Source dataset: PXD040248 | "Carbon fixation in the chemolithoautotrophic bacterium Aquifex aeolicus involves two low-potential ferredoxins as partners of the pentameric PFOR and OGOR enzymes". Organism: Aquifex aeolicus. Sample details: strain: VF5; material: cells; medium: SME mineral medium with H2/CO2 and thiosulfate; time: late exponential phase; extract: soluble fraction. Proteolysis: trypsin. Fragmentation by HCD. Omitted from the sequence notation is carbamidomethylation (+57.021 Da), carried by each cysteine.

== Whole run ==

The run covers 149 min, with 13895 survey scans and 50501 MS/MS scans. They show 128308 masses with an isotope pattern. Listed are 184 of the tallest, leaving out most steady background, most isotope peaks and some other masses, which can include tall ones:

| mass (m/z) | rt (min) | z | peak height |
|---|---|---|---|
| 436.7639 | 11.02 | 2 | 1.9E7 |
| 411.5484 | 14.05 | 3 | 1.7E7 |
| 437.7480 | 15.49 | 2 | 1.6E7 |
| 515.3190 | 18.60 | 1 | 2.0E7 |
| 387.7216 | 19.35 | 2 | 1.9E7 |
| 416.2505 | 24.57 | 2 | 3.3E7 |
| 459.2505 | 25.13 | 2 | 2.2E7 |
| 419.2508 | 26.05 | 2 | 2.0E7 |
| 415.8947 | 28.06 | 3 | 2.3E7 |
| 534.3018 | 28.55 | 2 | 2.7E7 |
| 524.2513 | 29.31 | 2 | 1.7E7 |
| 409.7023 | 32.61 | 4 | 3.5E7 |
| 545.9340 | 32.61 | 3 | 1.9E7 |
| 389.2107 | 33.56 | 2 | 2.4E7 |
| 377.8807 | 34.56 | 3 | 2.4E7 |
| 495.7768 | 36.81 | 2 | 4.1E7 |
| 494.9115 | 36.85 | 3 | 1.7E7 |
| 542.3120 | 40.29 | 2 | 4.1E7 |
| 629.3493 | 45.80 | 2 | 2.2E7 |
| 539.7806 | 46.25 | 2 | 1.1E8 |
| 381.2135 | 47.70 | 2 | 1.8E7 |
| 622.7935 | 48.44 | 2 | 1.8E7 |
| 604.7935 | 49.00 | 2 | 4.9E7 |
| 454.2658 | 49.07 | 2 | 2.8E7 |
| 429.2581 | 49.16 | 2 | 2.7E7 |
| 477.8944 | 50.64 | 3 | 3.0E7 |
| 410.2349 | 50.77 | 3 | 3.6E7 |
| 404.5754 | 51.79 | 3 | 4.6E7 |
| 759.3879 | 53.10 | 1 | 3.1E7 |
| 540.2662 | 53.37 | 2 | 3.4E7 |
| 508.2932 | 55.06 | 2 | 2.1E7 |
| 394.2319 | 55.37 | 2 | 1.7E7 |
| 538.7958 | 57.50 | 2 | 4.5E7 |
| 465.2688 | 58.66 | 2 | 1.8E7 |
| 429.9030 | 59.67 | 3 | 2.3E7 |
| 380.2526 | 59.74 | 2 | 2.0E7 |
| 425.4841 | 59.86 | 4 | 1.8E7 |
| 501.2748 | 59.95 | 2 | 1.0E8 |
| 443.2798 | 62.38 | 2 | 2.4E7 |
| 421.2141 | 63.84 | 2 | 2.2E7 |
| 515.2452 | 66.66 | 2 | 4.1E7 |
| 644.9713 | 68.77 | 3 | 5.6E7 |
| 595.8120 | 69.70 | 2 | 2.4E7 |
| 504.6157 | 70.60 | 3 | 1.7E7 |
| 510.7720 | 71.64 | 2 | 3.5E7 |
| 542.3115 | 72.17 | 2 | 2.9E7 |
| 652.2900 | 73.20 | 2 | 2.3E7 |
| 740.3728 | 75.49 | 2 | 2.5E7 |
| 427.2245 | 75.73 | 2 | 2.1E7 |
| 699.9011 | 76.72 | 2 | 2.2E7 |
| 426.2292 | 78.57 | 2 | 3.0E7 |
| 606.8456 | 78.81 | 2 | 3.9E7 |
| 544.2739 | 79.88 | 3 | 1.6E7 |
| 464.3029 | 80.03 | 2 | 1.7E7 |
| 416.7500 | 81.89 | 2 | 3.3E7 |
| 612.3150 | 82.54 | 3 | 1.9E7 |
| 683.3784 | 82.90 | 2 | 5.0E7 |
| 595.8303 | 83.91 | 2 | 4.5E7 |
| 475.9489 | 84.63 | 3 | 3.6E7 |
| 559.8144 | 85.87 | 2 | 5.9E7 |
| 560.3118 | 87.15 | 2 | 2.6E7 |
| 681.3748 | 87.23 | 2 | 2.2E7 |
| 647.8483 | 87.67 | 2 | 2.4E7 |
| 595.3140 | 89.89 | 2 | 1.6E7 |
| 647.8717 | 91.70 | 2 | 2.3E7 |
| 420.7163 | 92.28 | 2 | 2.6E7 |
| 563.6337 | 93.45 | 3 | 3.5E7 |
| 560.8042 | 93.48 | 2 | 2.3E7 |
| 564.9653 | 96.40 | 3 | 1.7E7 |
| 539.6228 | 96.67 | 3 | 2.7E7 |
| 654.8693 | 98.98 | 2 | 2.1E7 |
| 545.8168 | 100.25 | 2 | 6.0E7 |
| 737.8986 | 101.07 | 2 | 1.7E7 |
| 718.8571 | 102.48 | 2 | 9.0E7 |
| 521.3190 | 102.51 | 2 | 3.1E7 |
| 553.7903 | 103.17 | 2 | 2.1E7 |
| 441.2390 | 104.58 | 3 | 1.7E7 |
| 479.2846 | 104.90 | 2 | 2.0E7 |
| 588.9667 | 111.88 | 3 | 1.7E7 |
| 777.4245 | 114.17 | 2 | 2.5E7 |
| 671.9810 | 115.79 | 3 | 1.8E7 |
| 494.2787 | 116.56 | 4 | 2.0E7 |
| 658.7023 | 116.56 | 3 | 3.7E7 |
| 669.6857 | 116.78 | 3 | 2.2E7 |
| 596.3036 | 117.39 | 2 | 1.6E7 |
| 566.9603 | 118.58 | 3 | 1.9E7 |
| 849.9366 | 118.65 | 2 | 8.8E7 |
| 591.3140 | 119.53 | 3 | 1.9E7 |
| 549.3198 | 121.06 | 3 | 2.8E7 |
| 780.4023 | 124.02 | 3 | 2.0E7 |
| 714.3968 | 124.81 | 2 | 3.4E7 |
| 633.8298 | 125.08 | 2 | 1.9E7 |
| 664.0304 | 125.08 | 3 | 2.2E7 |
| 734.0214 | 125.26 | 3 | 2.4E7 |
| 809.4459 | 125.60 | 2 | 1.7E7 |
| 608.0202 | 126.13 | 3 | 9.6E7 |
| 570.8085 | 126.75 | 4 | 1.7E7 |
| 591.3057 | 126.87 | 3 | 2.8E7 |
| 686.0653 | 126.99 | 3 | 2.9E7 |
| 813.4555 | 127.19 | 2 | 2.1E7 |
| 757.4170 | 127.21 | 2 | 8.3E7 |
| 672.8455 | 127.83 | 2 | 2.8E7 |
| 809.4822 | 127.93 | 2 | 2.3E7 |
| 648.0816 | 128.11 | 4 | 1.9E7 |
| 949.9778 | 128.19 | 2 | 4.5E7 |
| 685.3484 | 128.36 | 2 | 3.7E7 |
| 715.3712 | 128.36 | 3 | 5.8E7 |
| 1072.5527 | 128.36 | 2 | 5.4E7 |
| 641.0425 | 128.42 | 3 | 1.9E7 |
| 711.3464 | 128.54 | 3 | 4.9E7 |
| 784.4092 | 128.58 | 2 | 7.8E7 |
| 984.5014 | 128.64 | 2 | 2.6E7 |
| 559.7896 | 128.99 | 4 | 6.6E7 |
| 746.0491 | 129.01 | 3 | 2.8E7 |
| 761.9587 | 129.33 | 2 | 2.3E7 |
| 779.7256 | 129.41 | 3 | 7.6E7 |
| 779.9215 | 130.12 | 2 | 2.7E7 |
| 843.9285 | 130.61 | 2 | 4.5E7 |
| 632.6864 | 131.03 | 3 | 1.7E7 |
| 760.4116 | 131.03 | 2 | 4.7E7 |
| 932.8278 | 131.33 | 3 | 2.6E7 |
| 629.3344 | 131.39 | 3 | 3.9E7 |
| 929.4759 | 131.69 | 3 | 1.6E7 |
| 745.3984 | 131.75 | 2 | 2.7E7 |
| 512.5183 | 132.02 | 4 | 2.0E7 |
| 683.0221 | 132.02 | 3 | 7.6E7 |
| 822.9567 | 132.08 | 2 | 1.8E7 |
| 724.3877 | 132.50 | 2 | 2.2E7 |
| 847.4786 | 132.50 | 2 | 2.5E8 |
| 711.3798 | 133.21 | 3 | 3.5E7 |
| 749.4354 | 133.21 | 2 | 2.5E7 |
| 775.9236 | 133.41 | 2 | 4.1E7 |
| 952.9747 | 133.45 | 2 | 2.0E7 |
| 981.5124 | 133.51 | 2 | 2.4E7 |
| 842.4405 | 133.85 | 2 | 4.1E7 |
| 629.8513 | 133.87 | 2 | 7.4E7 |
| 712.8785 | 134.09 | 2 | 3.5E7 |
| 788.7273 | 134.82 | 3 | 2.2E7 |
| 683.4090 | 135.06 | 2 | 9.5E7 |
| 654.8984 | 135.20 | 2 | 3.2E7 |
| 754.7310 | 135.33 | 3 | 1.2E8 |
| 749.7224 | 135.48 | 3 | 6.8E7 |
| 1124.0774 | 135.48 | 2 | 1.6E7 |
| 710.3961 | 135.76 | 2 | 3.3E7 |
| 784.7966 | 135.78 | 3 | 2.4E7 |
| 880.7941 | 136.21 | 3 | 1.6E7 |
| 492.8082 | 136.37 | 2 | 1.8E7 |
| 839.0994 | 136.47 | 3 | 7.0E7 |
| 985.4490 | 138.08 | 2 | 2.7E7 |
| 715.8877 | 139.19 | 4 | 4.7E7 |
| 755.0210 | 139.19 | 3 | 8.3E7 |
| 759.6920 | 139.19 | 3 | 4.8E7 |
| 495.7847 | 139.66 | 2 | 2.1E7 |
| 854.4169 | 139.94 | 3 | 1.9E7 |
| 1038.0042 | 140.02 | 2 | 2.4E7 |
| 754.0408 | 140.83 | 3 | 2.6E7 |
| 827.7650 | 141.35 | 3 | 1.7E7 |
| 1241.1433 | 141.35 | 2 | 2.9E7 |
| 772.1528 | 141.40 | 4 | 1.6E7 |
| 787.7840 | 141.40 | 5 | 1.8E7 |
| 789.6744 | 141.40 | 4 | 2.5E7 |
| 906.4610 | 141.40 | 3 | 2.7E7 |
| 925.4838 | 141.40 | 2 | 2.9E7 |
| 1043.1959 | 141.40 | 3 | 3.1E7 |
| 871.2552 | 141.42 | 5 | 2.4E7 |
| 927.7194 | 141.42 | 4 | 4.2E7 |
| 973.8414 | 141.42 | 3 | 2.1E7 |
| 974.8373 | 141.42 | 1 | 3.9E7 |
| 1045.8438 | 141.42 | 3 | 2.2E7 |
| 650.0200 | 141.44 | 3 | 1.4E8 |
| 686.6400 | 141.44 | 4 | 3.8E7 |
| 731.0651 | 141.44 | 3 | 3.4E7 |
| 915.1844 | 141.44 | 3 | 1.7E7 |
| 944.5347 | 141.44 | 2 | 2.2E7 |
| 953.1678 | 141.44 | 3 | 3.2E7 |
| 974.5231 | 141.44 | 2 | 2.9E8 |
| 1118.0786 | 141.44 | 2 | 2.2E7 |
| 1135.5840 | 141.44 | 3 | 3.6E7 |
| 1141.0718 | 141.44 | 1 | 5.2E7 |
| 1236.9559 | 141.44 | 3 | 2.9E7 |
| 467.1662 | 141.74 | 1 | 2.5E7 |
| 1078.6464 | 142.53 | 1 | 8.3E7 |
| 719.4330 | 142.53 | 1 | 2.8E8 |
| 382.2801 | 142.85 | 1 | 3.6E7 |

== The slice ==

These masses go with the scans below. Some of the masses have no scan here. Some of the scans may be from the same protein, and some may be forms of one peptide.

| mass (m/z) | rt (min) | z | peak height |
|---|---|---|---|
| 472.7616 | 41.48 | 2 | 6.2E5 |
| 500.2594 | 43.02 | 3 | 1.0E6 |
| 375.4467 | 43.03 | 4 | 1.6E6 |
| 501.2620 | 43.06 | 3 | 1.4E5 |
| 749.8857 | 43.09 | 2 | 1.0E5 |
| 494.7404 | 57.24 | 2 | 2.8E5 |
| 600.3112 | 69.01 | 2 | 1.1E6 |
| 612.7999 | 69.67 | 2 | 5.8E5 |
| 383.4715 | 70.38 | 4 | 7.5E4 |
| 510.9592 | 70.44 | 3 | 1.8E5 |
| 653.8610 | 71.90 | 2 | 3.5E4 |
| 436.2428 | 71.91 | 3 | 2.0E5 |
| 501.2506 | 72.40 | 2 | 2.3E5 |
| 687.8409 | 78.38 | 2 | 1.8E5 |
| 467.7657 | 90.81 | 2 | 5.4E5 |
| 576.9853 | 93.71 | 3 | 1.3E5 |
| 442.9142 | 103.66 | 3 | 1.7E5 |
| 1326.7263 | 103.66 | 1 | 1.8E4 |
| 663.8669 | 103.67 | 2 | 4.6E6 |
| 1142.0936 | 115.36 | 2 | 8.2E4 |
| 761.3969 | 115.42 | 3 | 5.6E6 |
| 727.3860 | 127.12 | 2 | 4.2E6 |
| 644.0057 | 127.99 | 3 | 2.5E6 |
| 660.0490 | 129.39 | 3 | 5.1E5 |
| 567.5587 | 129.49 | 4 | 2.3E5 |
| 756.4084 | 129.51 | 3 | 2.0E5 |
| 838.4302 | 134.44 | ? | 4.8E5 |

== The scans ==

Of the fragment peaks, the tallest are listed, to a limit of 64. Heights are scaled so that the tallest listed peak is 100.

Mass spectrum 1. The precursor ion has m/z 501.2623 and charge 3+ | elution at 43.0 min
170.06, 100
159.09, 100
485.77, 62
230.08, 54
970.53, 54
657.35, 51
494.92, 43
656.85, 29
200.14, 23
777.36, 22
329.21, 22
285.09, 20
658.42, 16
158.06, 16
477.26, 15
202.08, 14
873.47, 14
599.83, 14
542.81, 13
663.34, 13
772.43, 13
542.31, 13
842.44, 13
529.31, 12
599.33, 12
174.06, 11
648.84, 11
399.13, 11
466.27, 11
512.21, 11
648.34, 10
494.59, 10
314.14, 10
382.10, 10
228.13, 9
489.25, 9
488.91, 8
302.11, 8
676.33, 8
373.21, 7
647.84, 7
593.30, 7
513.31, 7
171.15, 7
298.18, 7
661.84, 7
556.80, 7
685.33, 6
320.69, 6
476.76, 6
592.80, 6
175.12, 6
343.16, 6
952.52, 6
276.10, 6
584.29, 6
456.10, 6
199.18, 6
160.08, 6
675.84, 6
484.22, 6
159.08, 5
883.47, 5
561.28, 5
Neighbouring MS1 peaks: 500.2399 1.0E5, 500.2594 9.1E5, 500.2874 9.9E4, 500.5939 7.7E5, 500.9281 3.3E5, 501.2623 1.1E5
Assignment: WDNLPTDKRPEK at M+3 - very strong, 99%
Source protein: 3-isopropylmalate dehydrogenase (leuB, O66607)
What each peak is:
373.21 → y3
529.31 → y4
329.21 → y5 2+
772.43 → y6
873.47 → y7
970.53 → y8
485.77 → y8 2+
542.31 → y9 2+
599.33 → y10 2+
656.85 → y11 2+
302.11 → b2
320.69 → y5-NH3 2+
952.52 → y8-H2O
476.76 → y8-H2O 2+
477.26 → y8-NH3 2+
647.84 → y11-H2O 2+
648.34 → y11-NH3 2+
399.13 → b3-NH3
512.21 → b4-NH3
494.59 → precursor-NH3 3+
200.14 → int(NL-CO)
202.08 → int(DN-CO)
228.13 → int(NL)
230.08 → int(DN)
314.14 → int(PTD)
343.16 → int(DNL)
159.09 → immonium W
494.92 → precursor-NH3 3+ isotope
542.81 → y9 2+ isotope
599.83 → y10 2+ isotope
648.84 → y11-NH3 2+ isotope
657.35 → y11 2+ isotope

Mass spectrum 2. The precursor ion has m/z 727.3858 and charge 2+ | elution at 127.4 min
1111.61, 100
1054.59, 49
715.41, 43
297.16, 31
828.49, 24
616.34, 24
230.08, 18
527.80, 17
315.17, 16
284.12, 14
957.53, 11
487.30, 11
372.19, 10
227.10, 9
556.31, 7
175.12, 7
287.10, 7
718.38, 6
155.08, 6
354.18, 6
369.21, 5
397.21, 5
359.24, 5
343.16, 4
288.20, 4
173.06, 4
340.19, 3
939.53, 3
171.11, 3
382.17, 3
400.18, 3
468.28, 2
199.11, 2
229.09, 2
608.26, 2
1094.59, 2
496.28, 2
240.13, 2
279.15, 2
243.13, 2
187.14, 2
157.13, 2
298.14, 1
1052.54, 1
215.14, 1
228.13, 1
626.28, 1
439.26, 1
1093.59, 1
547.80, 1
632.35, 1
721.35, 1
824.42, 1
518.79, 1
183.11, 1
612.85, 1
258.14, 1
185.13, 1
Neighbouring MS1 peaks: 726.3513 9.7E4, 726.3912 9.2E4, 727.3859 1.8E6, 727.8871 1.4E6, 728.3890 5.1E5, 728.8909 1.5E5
Assignment: GDGIGPEIVEQALR - very strong, 99%
Source protein: 3-isopropylmalate dehydrogenase (leuB, O66607)
What each peak is:
175.12 → y1
288.20 → y2
359.24 → y3
487.30 → y4
616.34 → y5
715.41 → y6
828.49 → y7
957.53 → y8
1054.59 → y9
527.80 → y9 2+
1111.61 → y10
556.31 → y10 2+
612.85 → y11 2+
173.06 → b2
230.08 → b3
343.16 → b4
400.18 → b5
626.28 → b7
939.53 → y8-H2O
518.79 → y9-H2O 2+
547.80 → y10-NH3 2+
632.35 → y12-H2O 2+
382.17 → b5-H2O
608.26 → b7-H2O
721.35 → b8-H2O
315.17 → a4
372.19 → a5
718.38 → precursor-H2O 2+
155.08 → int(GP)
157.13 → int(AL-CO)
171.11 → int(GI)
185.13 → int(AL)
199.11 → int(PE-CO)
215.14 → int(EI-CO)
227.10 → int(PE)
228.13 → int(GIG)
243.13 → int(EI)
284.12 → int(GPE)
340.19 → int(PEI)
397.21 → int(IGPE)
439.26 → int(PEIV)

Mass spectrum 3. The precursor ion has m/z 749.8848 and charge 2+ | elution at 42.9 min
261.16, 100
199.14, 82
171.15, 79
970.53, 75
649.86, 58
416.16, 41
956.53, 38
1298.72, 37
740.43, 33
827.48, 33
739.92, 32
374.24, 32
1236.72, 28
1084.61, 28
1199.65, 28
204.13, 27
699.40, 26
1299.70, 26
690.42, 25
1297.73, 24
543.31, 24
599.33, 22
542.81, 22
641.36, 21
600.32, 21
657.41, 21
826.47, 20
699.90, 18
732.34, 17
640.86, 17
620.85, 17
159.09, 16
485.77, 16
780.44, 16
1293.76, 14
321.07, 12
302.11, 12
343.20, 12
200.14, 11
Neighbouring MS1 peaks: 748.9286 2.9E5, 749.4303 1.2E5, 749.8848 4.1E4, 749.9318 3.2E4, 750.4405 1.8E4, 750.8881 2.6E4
Assignment: WDNLPTDKRPEK - strong, 90%
Source protein: 3-isopropylmalate dehydrogenase (leuB, O66607)
What each peak is:
657.41 → y5
970.53 → y8
485.77 → y8 2+
599.33 → y10 2+
302.11 → b2
416.16 → b3
159.09 → immonium W

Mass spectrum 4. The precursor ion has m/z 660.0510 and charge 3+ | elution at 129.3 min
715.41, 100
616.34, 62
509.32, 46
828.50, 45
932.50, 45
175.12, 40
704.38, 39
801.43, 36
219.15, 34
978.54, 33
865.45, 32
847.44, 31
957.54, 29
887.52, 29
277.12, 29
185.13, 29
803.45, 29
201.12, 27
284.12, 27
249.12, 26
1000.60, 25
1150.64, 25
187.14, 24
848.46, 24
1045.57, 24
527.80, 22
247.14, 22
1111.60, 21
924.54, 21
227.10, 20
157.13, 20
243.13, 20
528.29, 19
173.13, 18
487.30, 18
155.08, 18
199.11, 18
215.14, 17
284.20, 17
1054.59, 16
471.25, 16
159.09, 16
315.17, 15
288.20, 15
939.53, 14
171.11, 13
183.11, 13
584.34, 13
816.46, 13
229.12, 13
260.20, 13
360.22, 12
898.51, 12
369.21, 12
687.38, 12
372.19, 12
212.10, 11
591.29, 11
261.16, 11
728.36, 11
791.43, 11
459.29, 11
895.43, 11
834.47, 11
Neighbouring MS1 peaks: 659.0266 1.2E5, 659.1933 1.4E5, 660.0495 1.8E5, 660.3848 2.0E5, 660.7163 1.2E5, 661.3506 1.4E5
Against scan 2, the neutral mass is about 524.37 Da heavier. The peaks in common include scan 2's y4, y5, y6, y7, y8, y9, y9 2+ and y10. Moved by the same mass: that scan's b5 to 924.54 (b10 here), b7 to 1150.64 (b12 here).
Assignment: IAVLKGDGIGPEIVEQALR - very strong, 99%
Source protein: 3-isopropylmalate dehydrogenase (leuB, O66607)
What each peak is:
175.12 → y1
288.20 → y2
487.30 → y4
616.34 → y5
715.41 → y6
828.50 → y7
957.54 → y8
1054.59 → y9
527.80 → y9 2+
1111.60 → y10
791.43 → y15 2+
185.13 → b2
284.20 → b3
924.54 → b10
1150.64 → b12
939.53 → y8-H2O
369.21 → b8-NH3 2+
157.13 → a2
284.12 → int(GPE)

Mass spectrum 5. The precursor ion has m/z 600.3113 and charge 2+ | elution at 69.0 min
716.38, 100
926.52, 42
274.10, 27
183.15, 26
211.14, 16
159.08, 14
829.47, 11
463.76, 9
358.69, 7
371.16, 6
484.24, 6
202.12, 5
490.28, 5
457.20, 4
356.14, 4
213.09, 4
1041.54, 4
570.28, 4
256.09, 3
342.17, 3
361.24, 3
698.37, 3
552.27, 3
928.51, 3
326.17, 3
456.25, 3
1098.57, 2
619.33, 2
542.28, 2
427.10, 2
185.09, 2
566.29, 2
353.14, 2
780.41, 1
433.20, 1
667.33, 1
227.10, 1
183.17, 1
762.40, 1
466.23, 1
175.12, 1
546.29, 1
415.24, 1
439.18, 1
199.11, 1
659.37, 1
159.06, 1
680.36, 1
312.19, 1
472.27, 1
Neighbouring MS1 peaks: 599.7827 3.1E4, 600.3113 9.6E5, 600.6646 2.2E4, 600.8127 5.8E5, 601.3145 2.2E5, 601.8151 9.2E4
Assignment: TGDPLPEETLK - very strong, 99%
Source protein: 3-isopropylmalate dehydrogenase (leuB, O66607)
What each peak is:
361.24 → y3
490.28 → y4
619.33 → y5
716.38 → y6
358.69 → y6 2+
829.47 → y7
415.24 → y7 2+
926.52 → y8
463.76 → y8 2+
1041.54 → y9
1098.57 → y10
159.08 → b2
274.10 → b3
371.16 → b4
484.24 → b5
472.27 → y4-H2O
698.37 → y6-H2O
256.09 → b3-H2O
353.14 → b4-H2O
466.23 → b5-H2O
456.25 → a5
183.15 → int(PL-CO)
185.09 → int(DP-CO)
199.11 → int(PE-CO)
211.14 → int(PL)
213.09 → int(DP)
227.10 → int(PE)
326.17 → int(DPL)
356.14 → int(PEE)
457.20 → int(PEET)
570.28 → int(PEETL)
667.33 → int(PLPEET)

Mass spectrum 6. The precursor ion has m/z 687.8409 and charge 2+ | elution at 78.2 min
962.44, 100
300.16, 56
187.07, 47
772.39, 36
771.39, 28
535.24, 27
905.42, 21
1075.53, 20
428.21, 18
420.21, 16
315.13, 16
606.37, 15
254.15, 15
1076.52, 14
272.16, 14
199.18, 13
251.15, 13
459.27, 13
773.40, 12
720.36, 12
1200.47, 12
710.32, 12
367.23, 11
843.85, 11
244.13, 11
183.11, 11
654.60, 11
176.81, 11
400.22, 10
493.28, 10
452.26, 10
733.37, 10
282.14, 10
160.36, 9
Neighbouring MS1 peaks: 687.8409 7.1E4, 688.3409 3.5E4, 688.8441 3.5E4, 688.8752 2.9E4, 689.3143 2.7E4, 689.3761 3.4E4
Assignment: EGLIGGEAIDKTGD - strong, 90%
Source protein: 3-isopropylmalate dehydrogenase (leuB, O66607)
What each peak is:
420.21 → y4
535.24 → y5
905.42 → y9
962.44 → y10
1075.53 → y11
187.07 → b2
300.16 → b3
272.16 → a3
244.13 → int(DK)
315.13 → int(GGEA)

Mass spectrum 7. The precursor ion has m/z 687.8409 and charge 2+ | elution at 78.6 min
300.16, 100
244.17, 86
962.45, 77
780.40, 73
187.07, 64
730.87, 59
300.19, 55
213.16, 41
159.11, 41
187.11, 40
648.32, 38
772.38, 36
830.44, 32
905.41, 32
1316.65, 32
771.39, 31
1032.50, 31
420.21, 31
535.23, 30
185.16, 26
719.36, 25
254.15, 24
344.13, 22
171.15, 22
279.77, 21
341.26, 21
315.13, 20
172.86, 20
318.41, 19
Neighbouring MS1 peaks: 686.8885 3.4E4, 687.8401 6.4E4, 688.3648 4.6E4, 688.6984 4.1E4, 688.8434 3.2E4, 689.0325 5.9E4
The same precursor as scan 6 and at about the same time. Shared peaks include that scan's b2, b3, y4, y5 and y10.
Assignment: EGLIGGEAIDKTGD - very strong, 99%
Source protein: 3-isopropylmalate dehydrogenase (leuB, O66607)
What each peak is:
420.21 → y4
535.23 → y5
648.32 → y6
719.36 → y7
962.45 → y10
187.07 → b2
300.16 → b3
315.13 → int(GGEA)

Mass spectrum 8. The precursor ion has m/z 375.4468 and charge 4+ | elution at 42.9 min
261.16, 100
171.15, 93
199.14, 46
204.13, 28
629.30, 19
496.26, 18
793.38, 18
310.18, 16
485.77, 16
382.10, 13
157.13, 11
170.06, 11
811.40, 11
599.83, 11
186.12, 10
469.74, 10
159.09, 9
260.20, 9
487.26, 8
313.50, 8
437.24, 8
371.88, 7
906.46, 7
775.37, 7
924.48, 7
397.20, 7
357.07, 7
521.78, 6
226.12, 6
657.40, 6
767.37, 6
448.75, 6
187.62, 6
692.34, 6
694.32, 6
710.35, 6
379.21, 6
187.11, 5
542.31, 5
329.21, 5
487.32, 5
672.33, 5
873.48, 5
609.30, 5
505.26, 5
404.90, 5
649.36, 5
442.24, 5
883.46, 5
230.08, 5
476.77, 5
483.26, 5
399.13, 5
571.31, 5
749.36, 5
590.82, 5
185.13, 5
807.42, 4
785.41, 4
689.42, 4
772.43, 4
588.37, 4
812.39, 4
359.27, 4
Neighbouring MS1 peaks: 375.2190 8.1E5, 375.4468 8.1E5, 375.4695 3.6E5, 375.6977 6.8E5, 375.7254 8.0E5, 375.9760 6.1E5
Assignment: WDNLPTDKRPEK - strong, 90%
Source protein: 3-isopropylmalate dehydrogenase (leuB, O66607)
What each peak is:
187.11 → y3 2+
657.40 → y5
329.21 → y5 2+
772.43 → y6
873.48 → y7
437.24 → y7 2+
485.77 → y8 2+
542.31 → y9 2+
476.77 → y8-H2O 2+
590.82 → y10-NH3 2+
399.13 → b3-NH3
159.09 → immonium W

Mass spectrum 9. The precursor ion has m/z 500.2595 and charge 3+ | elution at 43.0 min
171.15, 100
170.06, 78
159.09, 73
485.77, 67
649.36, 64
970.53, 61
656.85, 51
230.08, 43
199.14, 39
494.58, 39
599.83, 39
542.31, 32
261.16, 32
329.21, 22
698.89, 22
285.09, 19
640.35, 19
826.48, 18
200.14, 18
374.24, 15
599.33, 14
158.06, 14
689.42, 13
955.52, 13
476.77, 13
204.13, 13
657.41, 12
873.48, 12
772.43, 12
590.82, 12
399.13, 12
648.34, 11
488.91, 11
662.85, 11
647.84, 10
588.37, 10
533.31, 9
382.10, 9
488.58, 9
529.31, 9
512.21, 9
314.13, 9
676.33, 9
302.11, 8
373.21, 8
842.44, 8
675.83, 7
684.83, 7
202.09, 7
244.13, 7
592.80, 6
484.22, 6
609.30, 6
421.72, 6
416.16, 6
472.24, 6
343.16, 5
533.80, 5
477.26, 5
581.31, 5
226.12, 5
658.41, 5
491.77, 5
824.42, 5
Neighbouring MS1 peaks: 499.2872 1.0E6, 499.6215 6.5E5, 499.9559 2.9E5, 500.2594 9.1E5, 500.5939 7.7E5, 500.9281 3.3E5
Same neutral mass as scan 8, in a different charge state and at about the same time. Shared peaks include scan 8's y5 2+, y6, y7, y8 2+ and y9 2+.
Assignment: WDNLPTDKRPEK - very strong, 99%
Source protein: 3-isopropylmalate dehydrogenase (leuB, O66607)
What each peak is:
373.21 → y3
529.31 → y4
329.21 → y5 2+
772.43 → y6
873.48 → y7
970.53 → y8
485.77 → y8 2+
542.31 → y9 2+
599.33 → y10 2+
656.85 → y11 2+
302.11 → b2
416.16 → b3
476.77 → y8-H2O 2+
477.26 → y8-NH3 2+
533.31 → y9-H2O 2+
533.80 → y9-NH3 2+
590.82 → y10-NH3 2+
647.84 → y11-H2O 2+
648.34 → y11-NH3 2+
399.13 → b3-NH3
512.21 → b4-NH3
494.58 → precursor-NH3 3+
230.08 → int(DN)
244.13 → int(DK)
314.13 → int(PTD)
343.16 → int(DNL)
159.09 → immonium W
Probably mixed in: VVVDKEHTTIIGGK (3+), giving b2 199.14, y2 204.13, y3 261.16, y4 374.24, y6 588.37, y7 689.42, y8 826.48, y9 955.52

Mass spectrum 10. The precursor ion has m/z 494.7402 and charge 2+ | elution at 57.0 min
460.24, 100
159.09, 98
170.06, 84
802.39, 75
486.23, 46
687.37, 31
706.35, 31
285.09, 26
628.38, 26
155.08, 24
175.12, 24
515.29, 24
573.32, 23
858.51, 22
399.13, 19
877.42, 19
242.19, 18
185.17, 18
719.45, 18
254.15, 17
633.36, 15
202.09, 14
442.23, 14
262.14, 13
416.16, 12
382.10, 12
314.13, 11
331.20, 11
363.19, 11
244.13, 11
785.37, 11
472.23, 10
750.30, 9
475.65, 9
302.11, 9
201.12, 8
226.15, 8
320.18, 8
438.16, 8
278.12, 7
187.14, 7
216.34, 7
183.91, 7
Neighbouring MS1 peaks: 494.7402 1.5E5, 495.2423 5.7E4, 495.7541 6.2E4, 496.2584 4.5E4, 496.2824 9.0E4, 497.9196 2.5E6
Against scan 3, this peptide measures about 510.29 Da lighter. Recurring here: scan 3's b2 and b3. Shifted by that mass: scan 3's y8 to 460.24 (y4 here).
Assignment: WDNLPTDK - very strong, 99%
Source protein: 3-isopropylmalate dehydrogenase (leuB, O66607)
What each peak is:
262.14 → y2
363.19 → y3
460.24 → y4
573.32 → y5
687.37 → y6
802.39 → y7
302.11 → b2
416.16 → b3
244.13 → y2-H2O
442.23 → y4-H2O
785.37 → y7-NH3
399.13 → b3-NH3
486.23 → precursor-NH3 2+
314.13 → int(PTD)
159.09 → immonium W

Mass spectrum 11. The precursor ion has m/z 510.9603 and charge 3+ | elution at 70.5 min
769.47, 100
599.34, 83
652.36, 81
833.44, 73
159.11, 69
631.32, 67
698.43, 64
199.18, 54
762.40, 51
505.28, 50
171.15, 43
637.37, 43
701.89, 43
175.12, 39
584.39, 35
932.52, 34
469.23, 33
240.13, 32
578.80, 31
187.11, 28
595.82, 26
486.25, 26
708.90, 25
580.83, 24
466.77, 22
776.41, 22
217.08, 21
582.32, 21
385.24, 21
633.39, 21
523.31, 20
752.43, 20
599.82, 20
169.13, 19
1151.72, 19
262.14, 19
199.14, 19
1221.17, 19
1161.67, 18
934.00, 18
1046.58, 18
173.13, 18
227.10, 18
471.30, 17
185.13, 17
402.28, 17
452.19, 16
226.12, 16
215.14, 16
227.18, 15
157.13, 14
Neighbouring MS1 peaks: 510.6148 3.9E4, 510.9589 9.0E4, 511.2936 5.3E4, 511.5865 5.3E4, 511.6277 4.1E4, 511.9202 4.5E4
Assignment: KELDLYANLRPAK - very strong, 99%
Source protein: 3-isopropylmalate dehydrogenase (leuB, O66607)
What each peak is:
471.30 → y4
584.39 → y5
698.43 → y6
769.47 → y7
385.24 → y7 2+
932.52 → y8
466.77 → y8 2+
523.31 → y9 2+
580.83 → y10 2+
637.37 → y11 2+
701.89 → y12 2+
486.25 → b4
599.34 → b5
762.40 → b6
833.44 → b7
752.43 → y7-NH3
240.13 → b2-H2O
469.23 → b4-NH3
582.32 → b5-NH3
599.82 → b10-H2O 2+
505.28 → precursor-NH3 3+

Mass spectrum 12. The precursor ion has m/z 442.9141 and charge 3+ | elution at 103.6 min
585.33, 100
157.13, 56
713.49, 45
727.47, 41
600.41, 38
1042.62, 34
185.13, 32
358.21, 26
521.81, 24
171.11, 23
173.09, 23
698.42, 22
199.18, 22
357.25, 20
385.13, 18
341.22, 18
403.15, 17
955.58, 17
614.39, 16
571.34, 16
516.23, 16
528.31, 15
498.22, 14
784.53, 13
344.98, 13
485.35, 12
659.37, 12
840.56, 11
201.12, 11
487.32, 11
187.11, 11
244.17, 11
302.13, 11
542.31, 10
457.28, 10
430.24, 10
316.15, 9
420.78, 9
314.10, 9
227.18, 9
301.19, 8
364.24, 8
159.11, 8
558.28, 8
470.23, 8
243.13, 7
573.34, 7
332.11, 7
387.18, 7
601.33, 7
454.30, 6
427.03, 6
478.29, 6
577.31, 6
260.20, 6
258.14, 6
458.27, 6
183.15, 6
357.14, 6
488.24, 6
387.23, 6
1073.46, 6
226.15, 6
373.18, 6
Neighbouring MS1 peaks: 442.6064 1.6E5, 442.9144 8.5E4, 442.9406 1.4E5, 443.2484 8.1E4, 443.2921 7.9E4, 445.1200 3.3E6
Assignment: ESDAILLGAVGGPK - very strong, 99%
Source protein: 3-isopropylmalate dehydrogenase (leuB, O66607)
What each peak is:
244.17 → y2
301.19 → y3
358.21 → y4
457.28 → y5
528.31 → y6
585.33 → y7
698.42 → y8
332.11 → b3
403.15 → b4
516.23 → b5
226.15 → y2-H2O
314.10 → b3-H2O
385.13 → b4-H2O
498.22 → b5-H2O
488.24 → a5
341.22 → int(LGAV)

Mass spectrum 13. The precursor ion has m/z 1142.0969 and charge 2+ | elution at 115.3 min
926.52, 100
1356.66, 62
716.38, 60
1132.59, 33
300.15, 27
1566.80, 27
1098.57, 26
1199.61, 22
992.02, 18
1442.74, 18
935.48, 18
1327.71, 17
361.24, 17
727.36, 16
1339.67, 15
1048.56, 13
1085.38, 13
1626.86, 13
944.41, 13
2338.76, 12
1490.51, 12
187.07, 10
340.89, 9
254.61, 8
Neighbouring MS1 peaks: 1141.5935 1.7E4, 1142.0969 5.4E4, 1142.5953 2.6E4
Assignment: EGLIGGEAIDKTGDPLPEETLK at M+1 - very strong, 98%
Source protein: 3-isopropylmalate dehydrogenase (leuB, O66607)
What each peak is:
361.24 → y3
716.38 → y6
926.52 → y8
1098.57 → y10
1199.61 → y11
1327.71 → y12
1442.74 → y13
1626.86 → y15
935.48 → y18 2+
992.02 → y19 2+
1048.56 → y20 2+
187.07 → b2
300.15 → b3
727.36 → b8
1356.66 → b14
1566.80 → b16
1132.59 → precursor-H2O 2+

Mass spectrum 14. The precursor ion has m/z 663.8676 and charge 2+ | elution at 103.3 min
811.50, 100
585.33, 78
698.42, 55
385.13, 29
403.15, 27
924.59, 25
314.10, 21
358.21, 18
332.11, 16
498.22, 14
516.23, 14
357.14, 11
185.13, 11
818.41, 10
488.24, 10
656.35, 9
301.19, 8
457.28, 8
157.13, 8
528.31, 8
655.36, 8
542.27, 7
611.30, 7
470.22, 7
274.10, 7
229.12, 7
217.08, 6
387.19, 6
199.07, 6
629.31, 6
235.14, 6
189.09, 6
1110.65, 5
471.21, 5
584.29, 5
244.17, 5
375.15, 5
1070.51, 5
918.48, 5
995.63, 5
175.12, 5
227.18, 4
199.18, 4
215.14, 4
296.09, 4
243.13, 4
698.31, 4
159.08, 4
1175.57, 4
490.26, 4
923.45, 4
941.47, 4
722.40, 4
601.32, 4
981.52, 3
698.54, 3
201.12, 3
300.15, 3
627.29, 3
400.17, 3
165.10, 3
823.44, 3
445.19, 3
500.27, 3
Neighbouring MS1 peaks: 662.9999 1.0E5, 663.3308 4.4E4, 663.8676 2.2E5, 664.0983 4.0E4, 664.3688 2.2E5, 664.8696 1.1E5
Same neutral mass as scan 12, in a different charge state and at about the same time. The peaks in common include scan 12's b5, y2, y3, y4, y5, y6, y7 and y8.
Assignment: ESDAILLGAVGGPK - very strong, 99%
Source protein: 3-isopropylmalate dehydrogenase (leuB, O66607)
What each peak is:
244.17 → y2
301.19 → y3
358.21 → y4
457.28 → y5
528.31 → y6
585.33 → y7
698.42 → y8
811.50 → y9
924.59 → y10
995.63 → y11
1110.65 → y12
217.08 → b2
332.11 → b3
403.15 → b4
516.23 → b5
629.31 → b6
199.07 → b2-H2O
314.10 → b3-H2O
385.13 → b4-H2O
498.22 → b5-H2O
611.30 → b6-H2O
189.09 → a2
375.15 → a4
488.24 → a5
601.32 → a6
655.36 → precursor-NH3 2+
157.13 → int(AI-CO)
185.13 → int(AI)
199.18 → int(IL-CO)
227.18 → int(IL)
274.10 → int(SDA)
300.15 → int(DAI)
387.19 → int(SDAI)

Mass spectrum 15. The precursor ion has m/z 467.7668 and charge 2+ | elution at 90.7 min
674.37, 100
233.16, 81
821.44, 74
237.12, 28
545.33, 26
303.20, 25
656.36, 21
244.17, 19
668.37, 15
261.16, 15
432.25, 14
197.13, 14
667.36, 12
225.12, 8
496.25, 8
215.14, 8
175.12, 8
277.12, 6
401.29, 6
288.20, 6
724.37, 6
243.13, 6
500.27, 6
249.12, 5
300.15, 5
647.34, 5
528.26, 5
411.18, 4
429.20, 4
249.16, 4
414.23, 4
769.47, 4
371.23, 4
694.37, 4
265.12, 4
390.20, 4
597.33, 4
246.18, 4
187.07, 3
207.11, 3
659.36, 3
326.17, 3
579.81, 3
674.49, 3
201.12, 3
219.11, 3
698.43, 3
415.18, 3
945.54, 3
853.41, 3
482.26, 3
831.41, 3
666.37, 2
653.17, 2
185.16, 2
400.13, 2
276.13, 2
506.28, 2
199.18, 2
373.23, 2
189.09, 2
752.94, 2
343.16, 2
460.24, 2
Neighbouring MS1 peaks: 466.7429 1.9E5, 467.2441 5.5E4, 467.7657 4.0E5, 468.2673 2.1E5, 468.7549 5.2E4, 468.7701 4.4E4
Assignment: LFELEGVK - very strong, 99%
Source protein: ATP-dependent Clp protease ATP-binding subunit ClpX (clpX, O67356)
What each peak is:
246.18 → y2
303.20 → y3
432.25 → y4
545.33 → y5
674.37 → y6
821.44 → y7
261.16 → b2
390.20 → b3
414.23 → y4-H2O
656.36 → y6-H2O
233.16 → a2
187.07 → int(EG)
215.14 → int(EL-CO)
225.12 → int(EL-H2O)
243.13 → int(EL)
249.12 → int(FE-CO)
277.12 → int(FE)
300.15 → int(LEG)
429.20 → int(ELEG)

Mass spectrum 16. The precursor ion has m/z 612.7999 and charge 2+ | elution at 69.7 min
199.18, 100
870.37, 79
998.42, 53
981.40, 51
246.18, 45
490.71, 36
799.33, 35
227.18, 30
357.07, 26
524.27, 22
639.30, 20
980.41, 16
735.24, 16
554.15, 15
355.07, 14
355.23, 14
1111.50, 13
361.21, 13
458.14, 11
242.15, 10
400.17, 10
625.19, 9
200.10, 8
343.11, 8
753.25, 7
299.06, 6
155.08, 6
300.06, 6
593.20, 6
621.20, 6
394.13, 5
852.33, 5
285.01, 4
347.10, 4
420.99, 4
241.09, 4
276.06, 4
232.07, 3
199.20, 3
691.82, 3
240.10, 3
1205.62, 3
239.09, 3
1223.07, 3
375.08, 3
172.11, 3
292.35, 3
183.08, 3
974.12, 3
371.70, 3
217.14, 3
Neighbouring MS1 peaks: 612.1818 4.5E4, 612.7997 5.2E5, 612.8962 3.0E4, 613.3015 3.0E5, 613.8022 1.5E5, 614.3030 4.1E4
Assignment: LLQACDYDVK - very strong, 99%
Source protein: ATP-dependent Clp protease ATP-binding subunit ClpX (clpX, O67356)
What each peak is:
246.18 → y2
361.21 → y3
524.27 → y4
639.30 → y5
799.33 → y6
400.17 → y6 2+
870.37 → y7
998.42 → y8
1111.50 → y9
227.18 → b2
355.23 → b3
980.41 → y8-H2O
981.40 → y8-NH3
490.71 → y8-H2O 2+
199.18 → a2
172.11 → int(QA-CO)
200.10 → int(QA)
232.07 → int(AC)
242.15 → int(LQ)
276.06 → int(CD)
347.10 → int(ACD)
394.13 → int(DYD)
554.15 → int(CDYD)

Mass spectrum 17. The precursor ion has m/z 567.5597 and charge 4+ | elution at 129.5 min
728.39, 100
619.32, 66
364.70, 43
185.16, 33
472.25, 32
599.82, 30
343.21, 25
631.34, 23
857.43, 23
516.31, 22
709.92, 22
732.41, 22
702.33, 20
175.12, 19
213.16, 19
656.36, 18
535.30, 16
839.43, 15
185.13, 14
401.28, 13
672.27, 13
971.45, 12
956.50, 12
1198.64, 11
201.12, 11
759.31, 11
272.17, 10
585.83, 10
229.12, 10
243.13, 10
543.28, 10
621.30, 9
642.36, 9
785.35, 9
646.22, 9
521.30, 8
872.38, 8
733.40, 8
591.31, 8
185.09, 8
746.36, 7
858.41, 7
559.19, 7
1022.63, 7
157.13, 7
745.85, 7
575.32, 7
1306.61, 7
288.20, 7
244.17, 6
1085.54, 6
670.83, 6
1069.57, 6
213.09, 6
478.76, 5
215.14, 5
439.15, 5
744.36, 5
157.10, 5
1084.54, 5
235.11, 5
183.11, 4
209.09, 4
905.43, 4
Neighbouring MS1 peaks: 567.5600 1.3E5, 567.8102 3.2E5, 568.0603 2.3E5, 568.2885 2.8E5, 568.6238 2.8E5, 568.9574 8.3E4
Assignment: KVDKEQDLLELVEPDDLIR - very strong, 99%
Source protein: ATP-dependent Clp protease ATP-binding subunit ClpX (clpX, O67356)
What each peak is:
175.12 → y1
288.20 → y2
401.28 → y3
516.31 → y4
631.34 → y5
857.43 → y7
728.39 → b6
364.70 → b6 2+
956.50 → b8
478.76 → b8 2+
535.30 → b9 2+
1198.64 → b10
599.82 → b10 2+
656.36 → b11 2+
839.43 → y7-H2O
591.31 → b10-NH3 2+
185.09 → int(PD-CO)
185.16 → int(LV-CO)
201.12 → int(DL-CO)
213.09 → int(PD)
213.16 → int(LV)
215.14 → int(LE-CO)
229.12 → int(DL)
243.13 → int(LE)

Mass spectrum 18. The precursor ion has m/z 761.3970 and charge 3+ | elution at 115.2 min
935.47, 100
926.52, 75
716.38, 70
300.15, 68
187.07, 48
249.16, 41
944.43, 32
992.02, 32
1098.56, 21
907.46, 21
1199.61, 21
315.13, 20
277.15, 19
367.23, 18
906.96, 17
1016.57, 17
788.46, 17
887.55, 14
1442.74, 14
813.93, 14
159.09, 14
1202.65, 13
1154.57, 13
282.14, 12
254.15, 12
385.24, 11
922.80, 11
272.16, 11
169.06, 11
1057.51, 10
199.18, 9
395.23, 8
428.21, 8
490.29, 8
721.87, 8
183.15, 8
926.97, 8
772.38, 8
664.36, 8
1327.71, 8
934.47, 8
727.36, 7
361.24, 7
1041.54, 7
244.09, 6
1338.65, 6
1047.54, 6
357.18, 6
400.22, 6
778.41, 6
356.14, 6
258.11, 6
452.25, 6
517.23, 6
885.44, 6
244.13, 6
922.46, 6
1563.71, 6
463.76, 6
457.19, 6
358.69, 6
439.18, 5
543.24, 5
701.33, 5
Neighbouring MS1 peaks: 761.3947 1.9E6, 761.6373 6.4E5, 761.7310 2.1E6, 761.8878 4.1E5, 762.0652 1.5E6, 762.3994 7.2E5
Compared with scan 6, the neutral mass is about 907.50 Da heavier. The peaks in common include that scan's b2 and b3. Shifted by that mass: scan 6's y4 to 1327.71 (y12 here), y5 to 1442.74 (y13 here).
Assignment: EGLIGGEAIDKTGDPLPEETLK - very strong, 99%
Source protein: 3-isopropylmalate dehydrogenase (leuB, O66607)
What each peak is:
361.24 → y3
490.29 → y4
716.38 → y6
358.69 → y6 2+
926.52 → y8
463.76 → y8 2+
1041.54 → y9
1098.56 → y10
1199.61 → y11
1327.71 → y12
664.36 → y12 2+
1442.74 → y13
721.87 → y13 2+
778.41 → y14 2+
813.93 → y15 2+
906.96 → y17 2+
935.47 → y18 2+
992.02 → y19 2+
187.07 → b2
300.15 → b3
727.36 → b8
926.97 → y18-NH3 2+
169.06 → b2-H2O
282.14 → b3-H2O
395.23 → b4-H2O
452.25 → b5-H2O
1338.65 → b14-H2O
272.16 → a3
244.09 → int(GGE)
244.13 → int(DK)
258.11 → int(GEA)
315.13 → int(GGEA)
356.14 → int(PEE)
357.18 → int(IGGE)
457.19 → int(PEET)
907.46 → y17 2+ isotope

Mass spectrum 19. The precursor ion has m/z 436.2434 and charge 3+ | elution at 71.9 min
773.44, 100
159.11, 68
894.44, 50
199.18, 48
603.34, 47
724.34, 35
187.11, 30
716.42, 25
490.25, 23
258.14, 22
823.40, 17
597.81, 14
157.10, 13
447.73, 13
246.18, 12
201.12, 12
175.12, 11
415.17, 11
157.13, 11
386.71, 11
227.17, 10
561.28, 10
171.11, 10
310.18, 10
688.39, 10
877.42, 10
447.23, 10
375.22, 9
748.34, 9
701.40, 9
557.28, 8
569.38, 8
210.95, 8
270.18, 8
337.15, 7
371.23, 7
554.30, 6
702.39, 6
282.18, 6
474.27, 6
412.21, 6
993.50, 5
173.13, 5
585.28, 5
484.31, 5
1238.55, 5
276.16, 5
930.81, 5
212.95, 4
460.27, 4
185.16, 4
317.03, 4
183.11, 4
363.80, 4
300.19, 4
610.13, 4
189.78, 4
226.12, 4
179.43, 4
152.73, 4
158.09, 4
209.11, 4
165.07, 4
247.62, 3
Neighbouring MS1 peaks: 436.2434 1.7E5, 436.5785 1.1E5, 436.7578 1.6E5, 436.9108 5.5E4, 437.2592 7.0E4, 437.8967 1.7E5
Assignment: ILSVAVYNHYK - very strong, 99%
Source protein: ATP-dependent Clp protease ATP-binding subunit ClpX (clpX, O67356)
What each peak is:
310.18 → y2
447.23 → y3
561.28 → y4
724.34 → y5
823.40 → y6
412.21 → y6 2+
894.44 → y7
447.73 → y7 2+
993.50 → y8
227.17 → b2
484.31 → b5
877.42 → y7-NH3
199.18 → a2
258.14 → int(SVA)
282.18 → int(LSV-H2O)
300.19 → int(LSV)
371.23 → int(LSVA)
415.17 → int(YNH)
Probably mixed in: VGLIDEVK (2+), giving b2 157.10, y2 246.18, b3 270.18, y3 375.22, y4 490.25, y5 603.34, y6 716.42, y7 773.44

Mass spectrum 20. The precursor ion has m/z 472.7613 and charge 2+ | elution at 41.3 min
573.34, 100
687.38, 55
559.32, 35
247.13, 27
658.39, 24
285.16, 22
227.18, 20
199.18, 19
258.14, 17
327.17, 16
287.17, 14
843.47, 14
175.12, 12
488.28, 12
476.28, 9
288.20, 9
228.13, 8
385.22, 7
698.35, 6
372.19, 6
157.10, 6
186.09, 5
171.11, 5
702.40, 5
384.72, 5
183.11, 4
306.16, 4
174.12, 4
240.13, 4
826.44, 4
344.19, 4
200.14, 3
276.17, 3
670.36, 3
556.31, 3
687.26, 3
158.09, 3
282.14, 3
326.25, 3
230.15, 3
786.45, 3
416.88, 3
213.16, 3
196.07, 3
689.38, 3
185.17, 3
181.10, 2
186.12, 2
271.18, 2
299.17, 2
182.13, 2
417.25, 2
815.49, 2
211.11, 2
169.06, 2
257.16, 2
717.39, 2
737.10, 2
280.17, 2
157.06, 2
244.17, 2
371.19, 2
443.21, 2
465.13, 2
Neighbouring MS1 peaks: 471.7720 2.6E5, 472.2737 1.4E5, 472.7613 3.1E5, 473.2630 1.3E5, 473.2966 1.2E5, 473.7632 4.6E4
Assignment: SGINPSITR - very strong, 99%
Source protein: ATP-dependent Clp protease ATP-binding subunit ClpX (clpX, O67356)
What each peak is:
175.12 → y1
276.17 → y2
476.28 → y4
573.34 → y5
287.17 → y5 2+
687.38 → y6
344.19 → y6 2+
258.14 → b3
372.19 → b4
158.09 → y1-NH3
556.31 → y5-NH3
670.36 → y6-NH3
240.13 → b3-H2O
230.15 → a3
171.11 → int(GI)
200.14 → int(IN-CO)
228.13 → int(IN)
285.16 → int(GIN)

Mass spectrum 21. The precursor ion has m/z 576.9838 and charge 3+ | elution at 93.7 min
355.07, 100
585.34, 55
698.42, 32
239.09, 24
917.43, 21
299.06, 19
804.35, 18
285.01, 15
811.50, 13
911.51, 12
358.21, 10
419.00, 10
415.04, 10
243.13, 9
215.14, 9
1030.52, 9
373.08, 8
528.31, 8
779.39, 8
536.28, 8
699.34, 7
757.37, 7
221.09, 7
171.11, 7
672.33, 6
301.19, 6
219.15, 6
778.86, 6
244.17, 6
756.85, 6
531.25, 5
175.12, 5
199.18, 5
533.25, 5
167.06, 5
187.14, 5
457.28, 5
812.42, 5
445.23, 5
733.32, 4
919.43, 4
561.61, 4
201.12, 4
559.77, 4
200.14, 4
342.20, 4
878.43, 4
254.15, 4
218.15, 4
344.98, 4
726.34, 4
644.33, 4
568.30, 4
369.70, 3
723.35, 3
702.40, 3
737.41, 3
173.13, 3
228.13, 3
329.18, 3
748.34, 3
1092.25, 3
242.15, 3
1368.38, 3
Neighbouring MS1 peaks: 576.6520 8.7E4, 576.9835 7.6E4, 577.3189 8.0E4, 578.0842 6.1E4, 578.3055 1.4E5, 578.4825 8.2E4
Assignment: ICKESDAILLGAVGGPK at M+1 - very strong, 99%
Source protein: 3-isopropylmalate dehydrogenase (leuB, O66607)
What each peak is:
244.17 → y2
301.19 → y3
358.21 → y4
457.28 → y5
528.31 → y6
585.34 → y7
698.42 → y8
811.50 → y9
733.32 → b6
804.35 → b7
917.43 → b8
1030.52 → b9
228.13 → int(GAV)
242.15 → int(LGA)

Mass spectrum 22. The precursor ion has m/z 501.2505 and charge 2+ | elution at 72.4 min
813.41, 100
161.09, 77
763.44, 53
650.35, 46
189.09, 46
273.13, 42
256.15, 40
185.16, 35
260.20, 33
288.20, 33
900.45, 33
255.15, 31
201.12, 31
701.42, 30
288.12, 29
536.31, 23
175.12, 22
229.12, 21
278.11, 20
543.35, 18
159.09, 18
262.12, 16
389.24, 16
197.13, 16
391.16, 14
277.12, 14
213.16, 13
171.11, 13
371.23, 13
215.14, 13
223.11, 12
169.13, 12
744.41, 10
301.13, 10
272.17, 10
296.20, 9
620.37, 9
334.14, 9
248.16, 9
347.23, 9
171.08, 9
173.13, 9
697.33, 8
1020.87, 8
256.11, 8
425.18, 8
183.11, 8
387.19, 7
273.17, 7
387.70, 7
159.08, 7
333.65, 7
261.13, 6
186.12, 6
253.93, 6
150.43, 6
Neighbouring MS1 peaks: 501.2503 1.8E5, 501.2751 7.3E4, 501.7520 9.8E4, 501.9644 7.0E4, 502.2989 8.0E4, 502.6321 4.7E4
Assignment: TSYNFELK - very strong, 99%
Source protein: ATP-dependent Clp protease ATP-binding subunit ClpX (clpX, O67356)
What each peak is:
260.20 → y2
389.24 → y3
536.31 → y4
650.35 → y5
813.41 → y6
900.45 → y7
189.09 → b2
371.23 → y3-H2O
171.08 → b2-H2O
334.14 → b3-H2O
161.09 → a2
391.16 → int(NFE)
425.18 → int(YNF)

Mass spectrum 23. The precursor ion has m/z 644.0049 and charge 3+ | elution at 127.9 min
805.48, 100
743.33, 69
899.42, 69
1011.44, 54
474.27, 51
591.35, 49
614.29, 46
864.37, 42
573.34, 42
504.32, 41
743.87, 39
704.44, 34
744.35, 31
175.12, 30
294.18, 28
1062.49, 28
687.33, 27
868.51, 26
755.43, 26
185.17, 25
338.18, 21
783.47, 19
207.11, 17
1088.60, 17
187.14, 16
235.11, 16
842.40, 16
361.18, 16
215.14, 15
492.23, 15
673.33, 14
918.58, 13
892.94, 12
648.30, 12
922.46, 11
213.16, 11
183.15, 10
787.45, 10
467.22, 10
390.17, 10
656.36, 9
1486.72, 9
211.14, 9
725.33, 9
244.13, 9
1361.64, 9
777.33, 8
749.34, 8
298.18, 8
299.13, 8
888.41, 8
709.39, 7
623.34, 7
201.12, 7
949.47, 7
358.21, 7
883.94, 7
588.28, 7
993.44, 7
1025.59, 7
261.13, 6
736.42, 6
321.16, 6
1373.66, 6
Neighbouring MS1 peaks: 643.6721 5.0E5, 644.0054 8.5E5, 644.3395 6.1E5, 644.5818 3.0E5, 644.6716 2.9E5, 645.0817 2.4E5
Assignment: VLDKIGEIYGVEFEYR - very strong, 99%
Source protein: 3-isopropylmalate dehydrogenase (leuB, O66607)
What each peak is:
175.12 → y1
338.18 → y2
467.22 → y3
614.29 → y4
743.33 → y5
842.40 → y6
899.42 → y7
1062.49 → y8
1361.64 → y11
213.16 → b2
755.43 → b7
868.51 → b8
1088.60 → b10
321.16 → y2-NH3
299.13 → y4-NH3 2+
725.33 → y5-H2O
185.17 → a2

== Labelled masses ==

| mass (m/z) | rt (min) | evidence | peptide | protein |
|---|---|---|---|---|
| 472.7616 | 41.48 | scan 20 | SGINPSITR | clpX |
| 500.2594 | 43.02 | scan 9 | WDNLPTDKRPEK | leuB |
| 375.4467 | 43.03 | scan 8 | WDNLPTDKRPEK | leuB |
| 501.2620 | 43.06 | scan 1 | WDNLPTDKRPEK at M+3 | leuB |
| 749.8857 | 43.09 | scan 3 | WDNLPTDKRPEK | leuB |
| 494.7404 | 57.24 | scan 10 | WDNLPTDK | leuB |
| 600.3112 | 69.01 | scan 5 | TGDPLPEETLK | leuB |
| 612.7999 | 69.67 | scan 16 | LLQACDYDVK | clpX |
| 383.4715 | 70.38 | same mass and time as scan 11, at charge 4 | KELDLYANLRPAK | leuB |
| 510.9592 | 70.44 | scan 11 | KELDLYANLRPAK | leuB |
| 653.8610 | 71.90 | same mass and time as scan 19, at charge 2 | ILSVAVYNHYK | clpX |
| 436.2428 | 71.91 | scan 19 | ILSVAVYNHYK | clpX |
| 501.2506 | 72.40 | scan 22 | TSYNFELK | clpX |
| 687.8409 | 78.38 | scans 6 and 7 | EGLIGGEAIDKTGD | leuB |
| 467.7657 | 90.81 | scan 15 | LFELEGVK | clpX |
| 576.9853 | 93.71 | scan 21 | ICKESDAILLGAVGGPK at M+1 | leuB |
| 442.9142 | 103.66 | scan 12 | ESDAILLGAVGGPK | leuB |
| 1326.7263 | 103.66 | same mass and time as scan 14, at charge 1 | ESDAILLGAVGGPK | leuB |
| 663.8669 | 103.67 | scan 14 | ESDAILLGAVGGPK | leuB |
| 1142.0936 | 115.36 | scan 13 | EGLIGGEAIDKTGDPLPEETLK at M+1 | leuB |
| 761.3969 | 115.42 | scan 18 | EGLIGGEAIDKTGDPLPEETLK | leuB |
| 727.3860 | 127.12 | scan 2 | GDGIGPEIVEQALR | leuB |
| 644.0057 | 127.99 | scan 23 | VLDKIGEIYGVEFEYR | leuB |
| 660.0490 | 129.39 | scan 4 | IAVLKGDGIGPEIVEQALR | leuB |
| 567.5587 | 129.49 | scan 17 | KVDKEQDLLELVEPDDLIR | clpX |
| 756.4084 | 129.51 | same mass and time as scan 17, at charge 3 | KVDKEQDLLELVEPDDLIR | clpX |
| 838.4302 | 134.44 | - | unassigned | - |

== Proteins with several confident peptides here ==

- Scans 1, 2, 3, 4, 5, 6, 7, 8, 9, 10, 11, 12, 13, 14, 18, 21 and 23: 11 peptides of 3-isopropylmalate dehydrogenase (leuB, O66607). These scans cover residues 6-91 and 98-110 of its 364 residues.
- Scans 15, 16, 17, 19, 20 and 22: 6 peptides of ATP-dependent Clp protease ATP-binding subunit ClpX (clpX, O67356). These scans cover residues 50-57, 82-92, 163-172, 191-199, 274-292 and 335-342 of its 412 residues.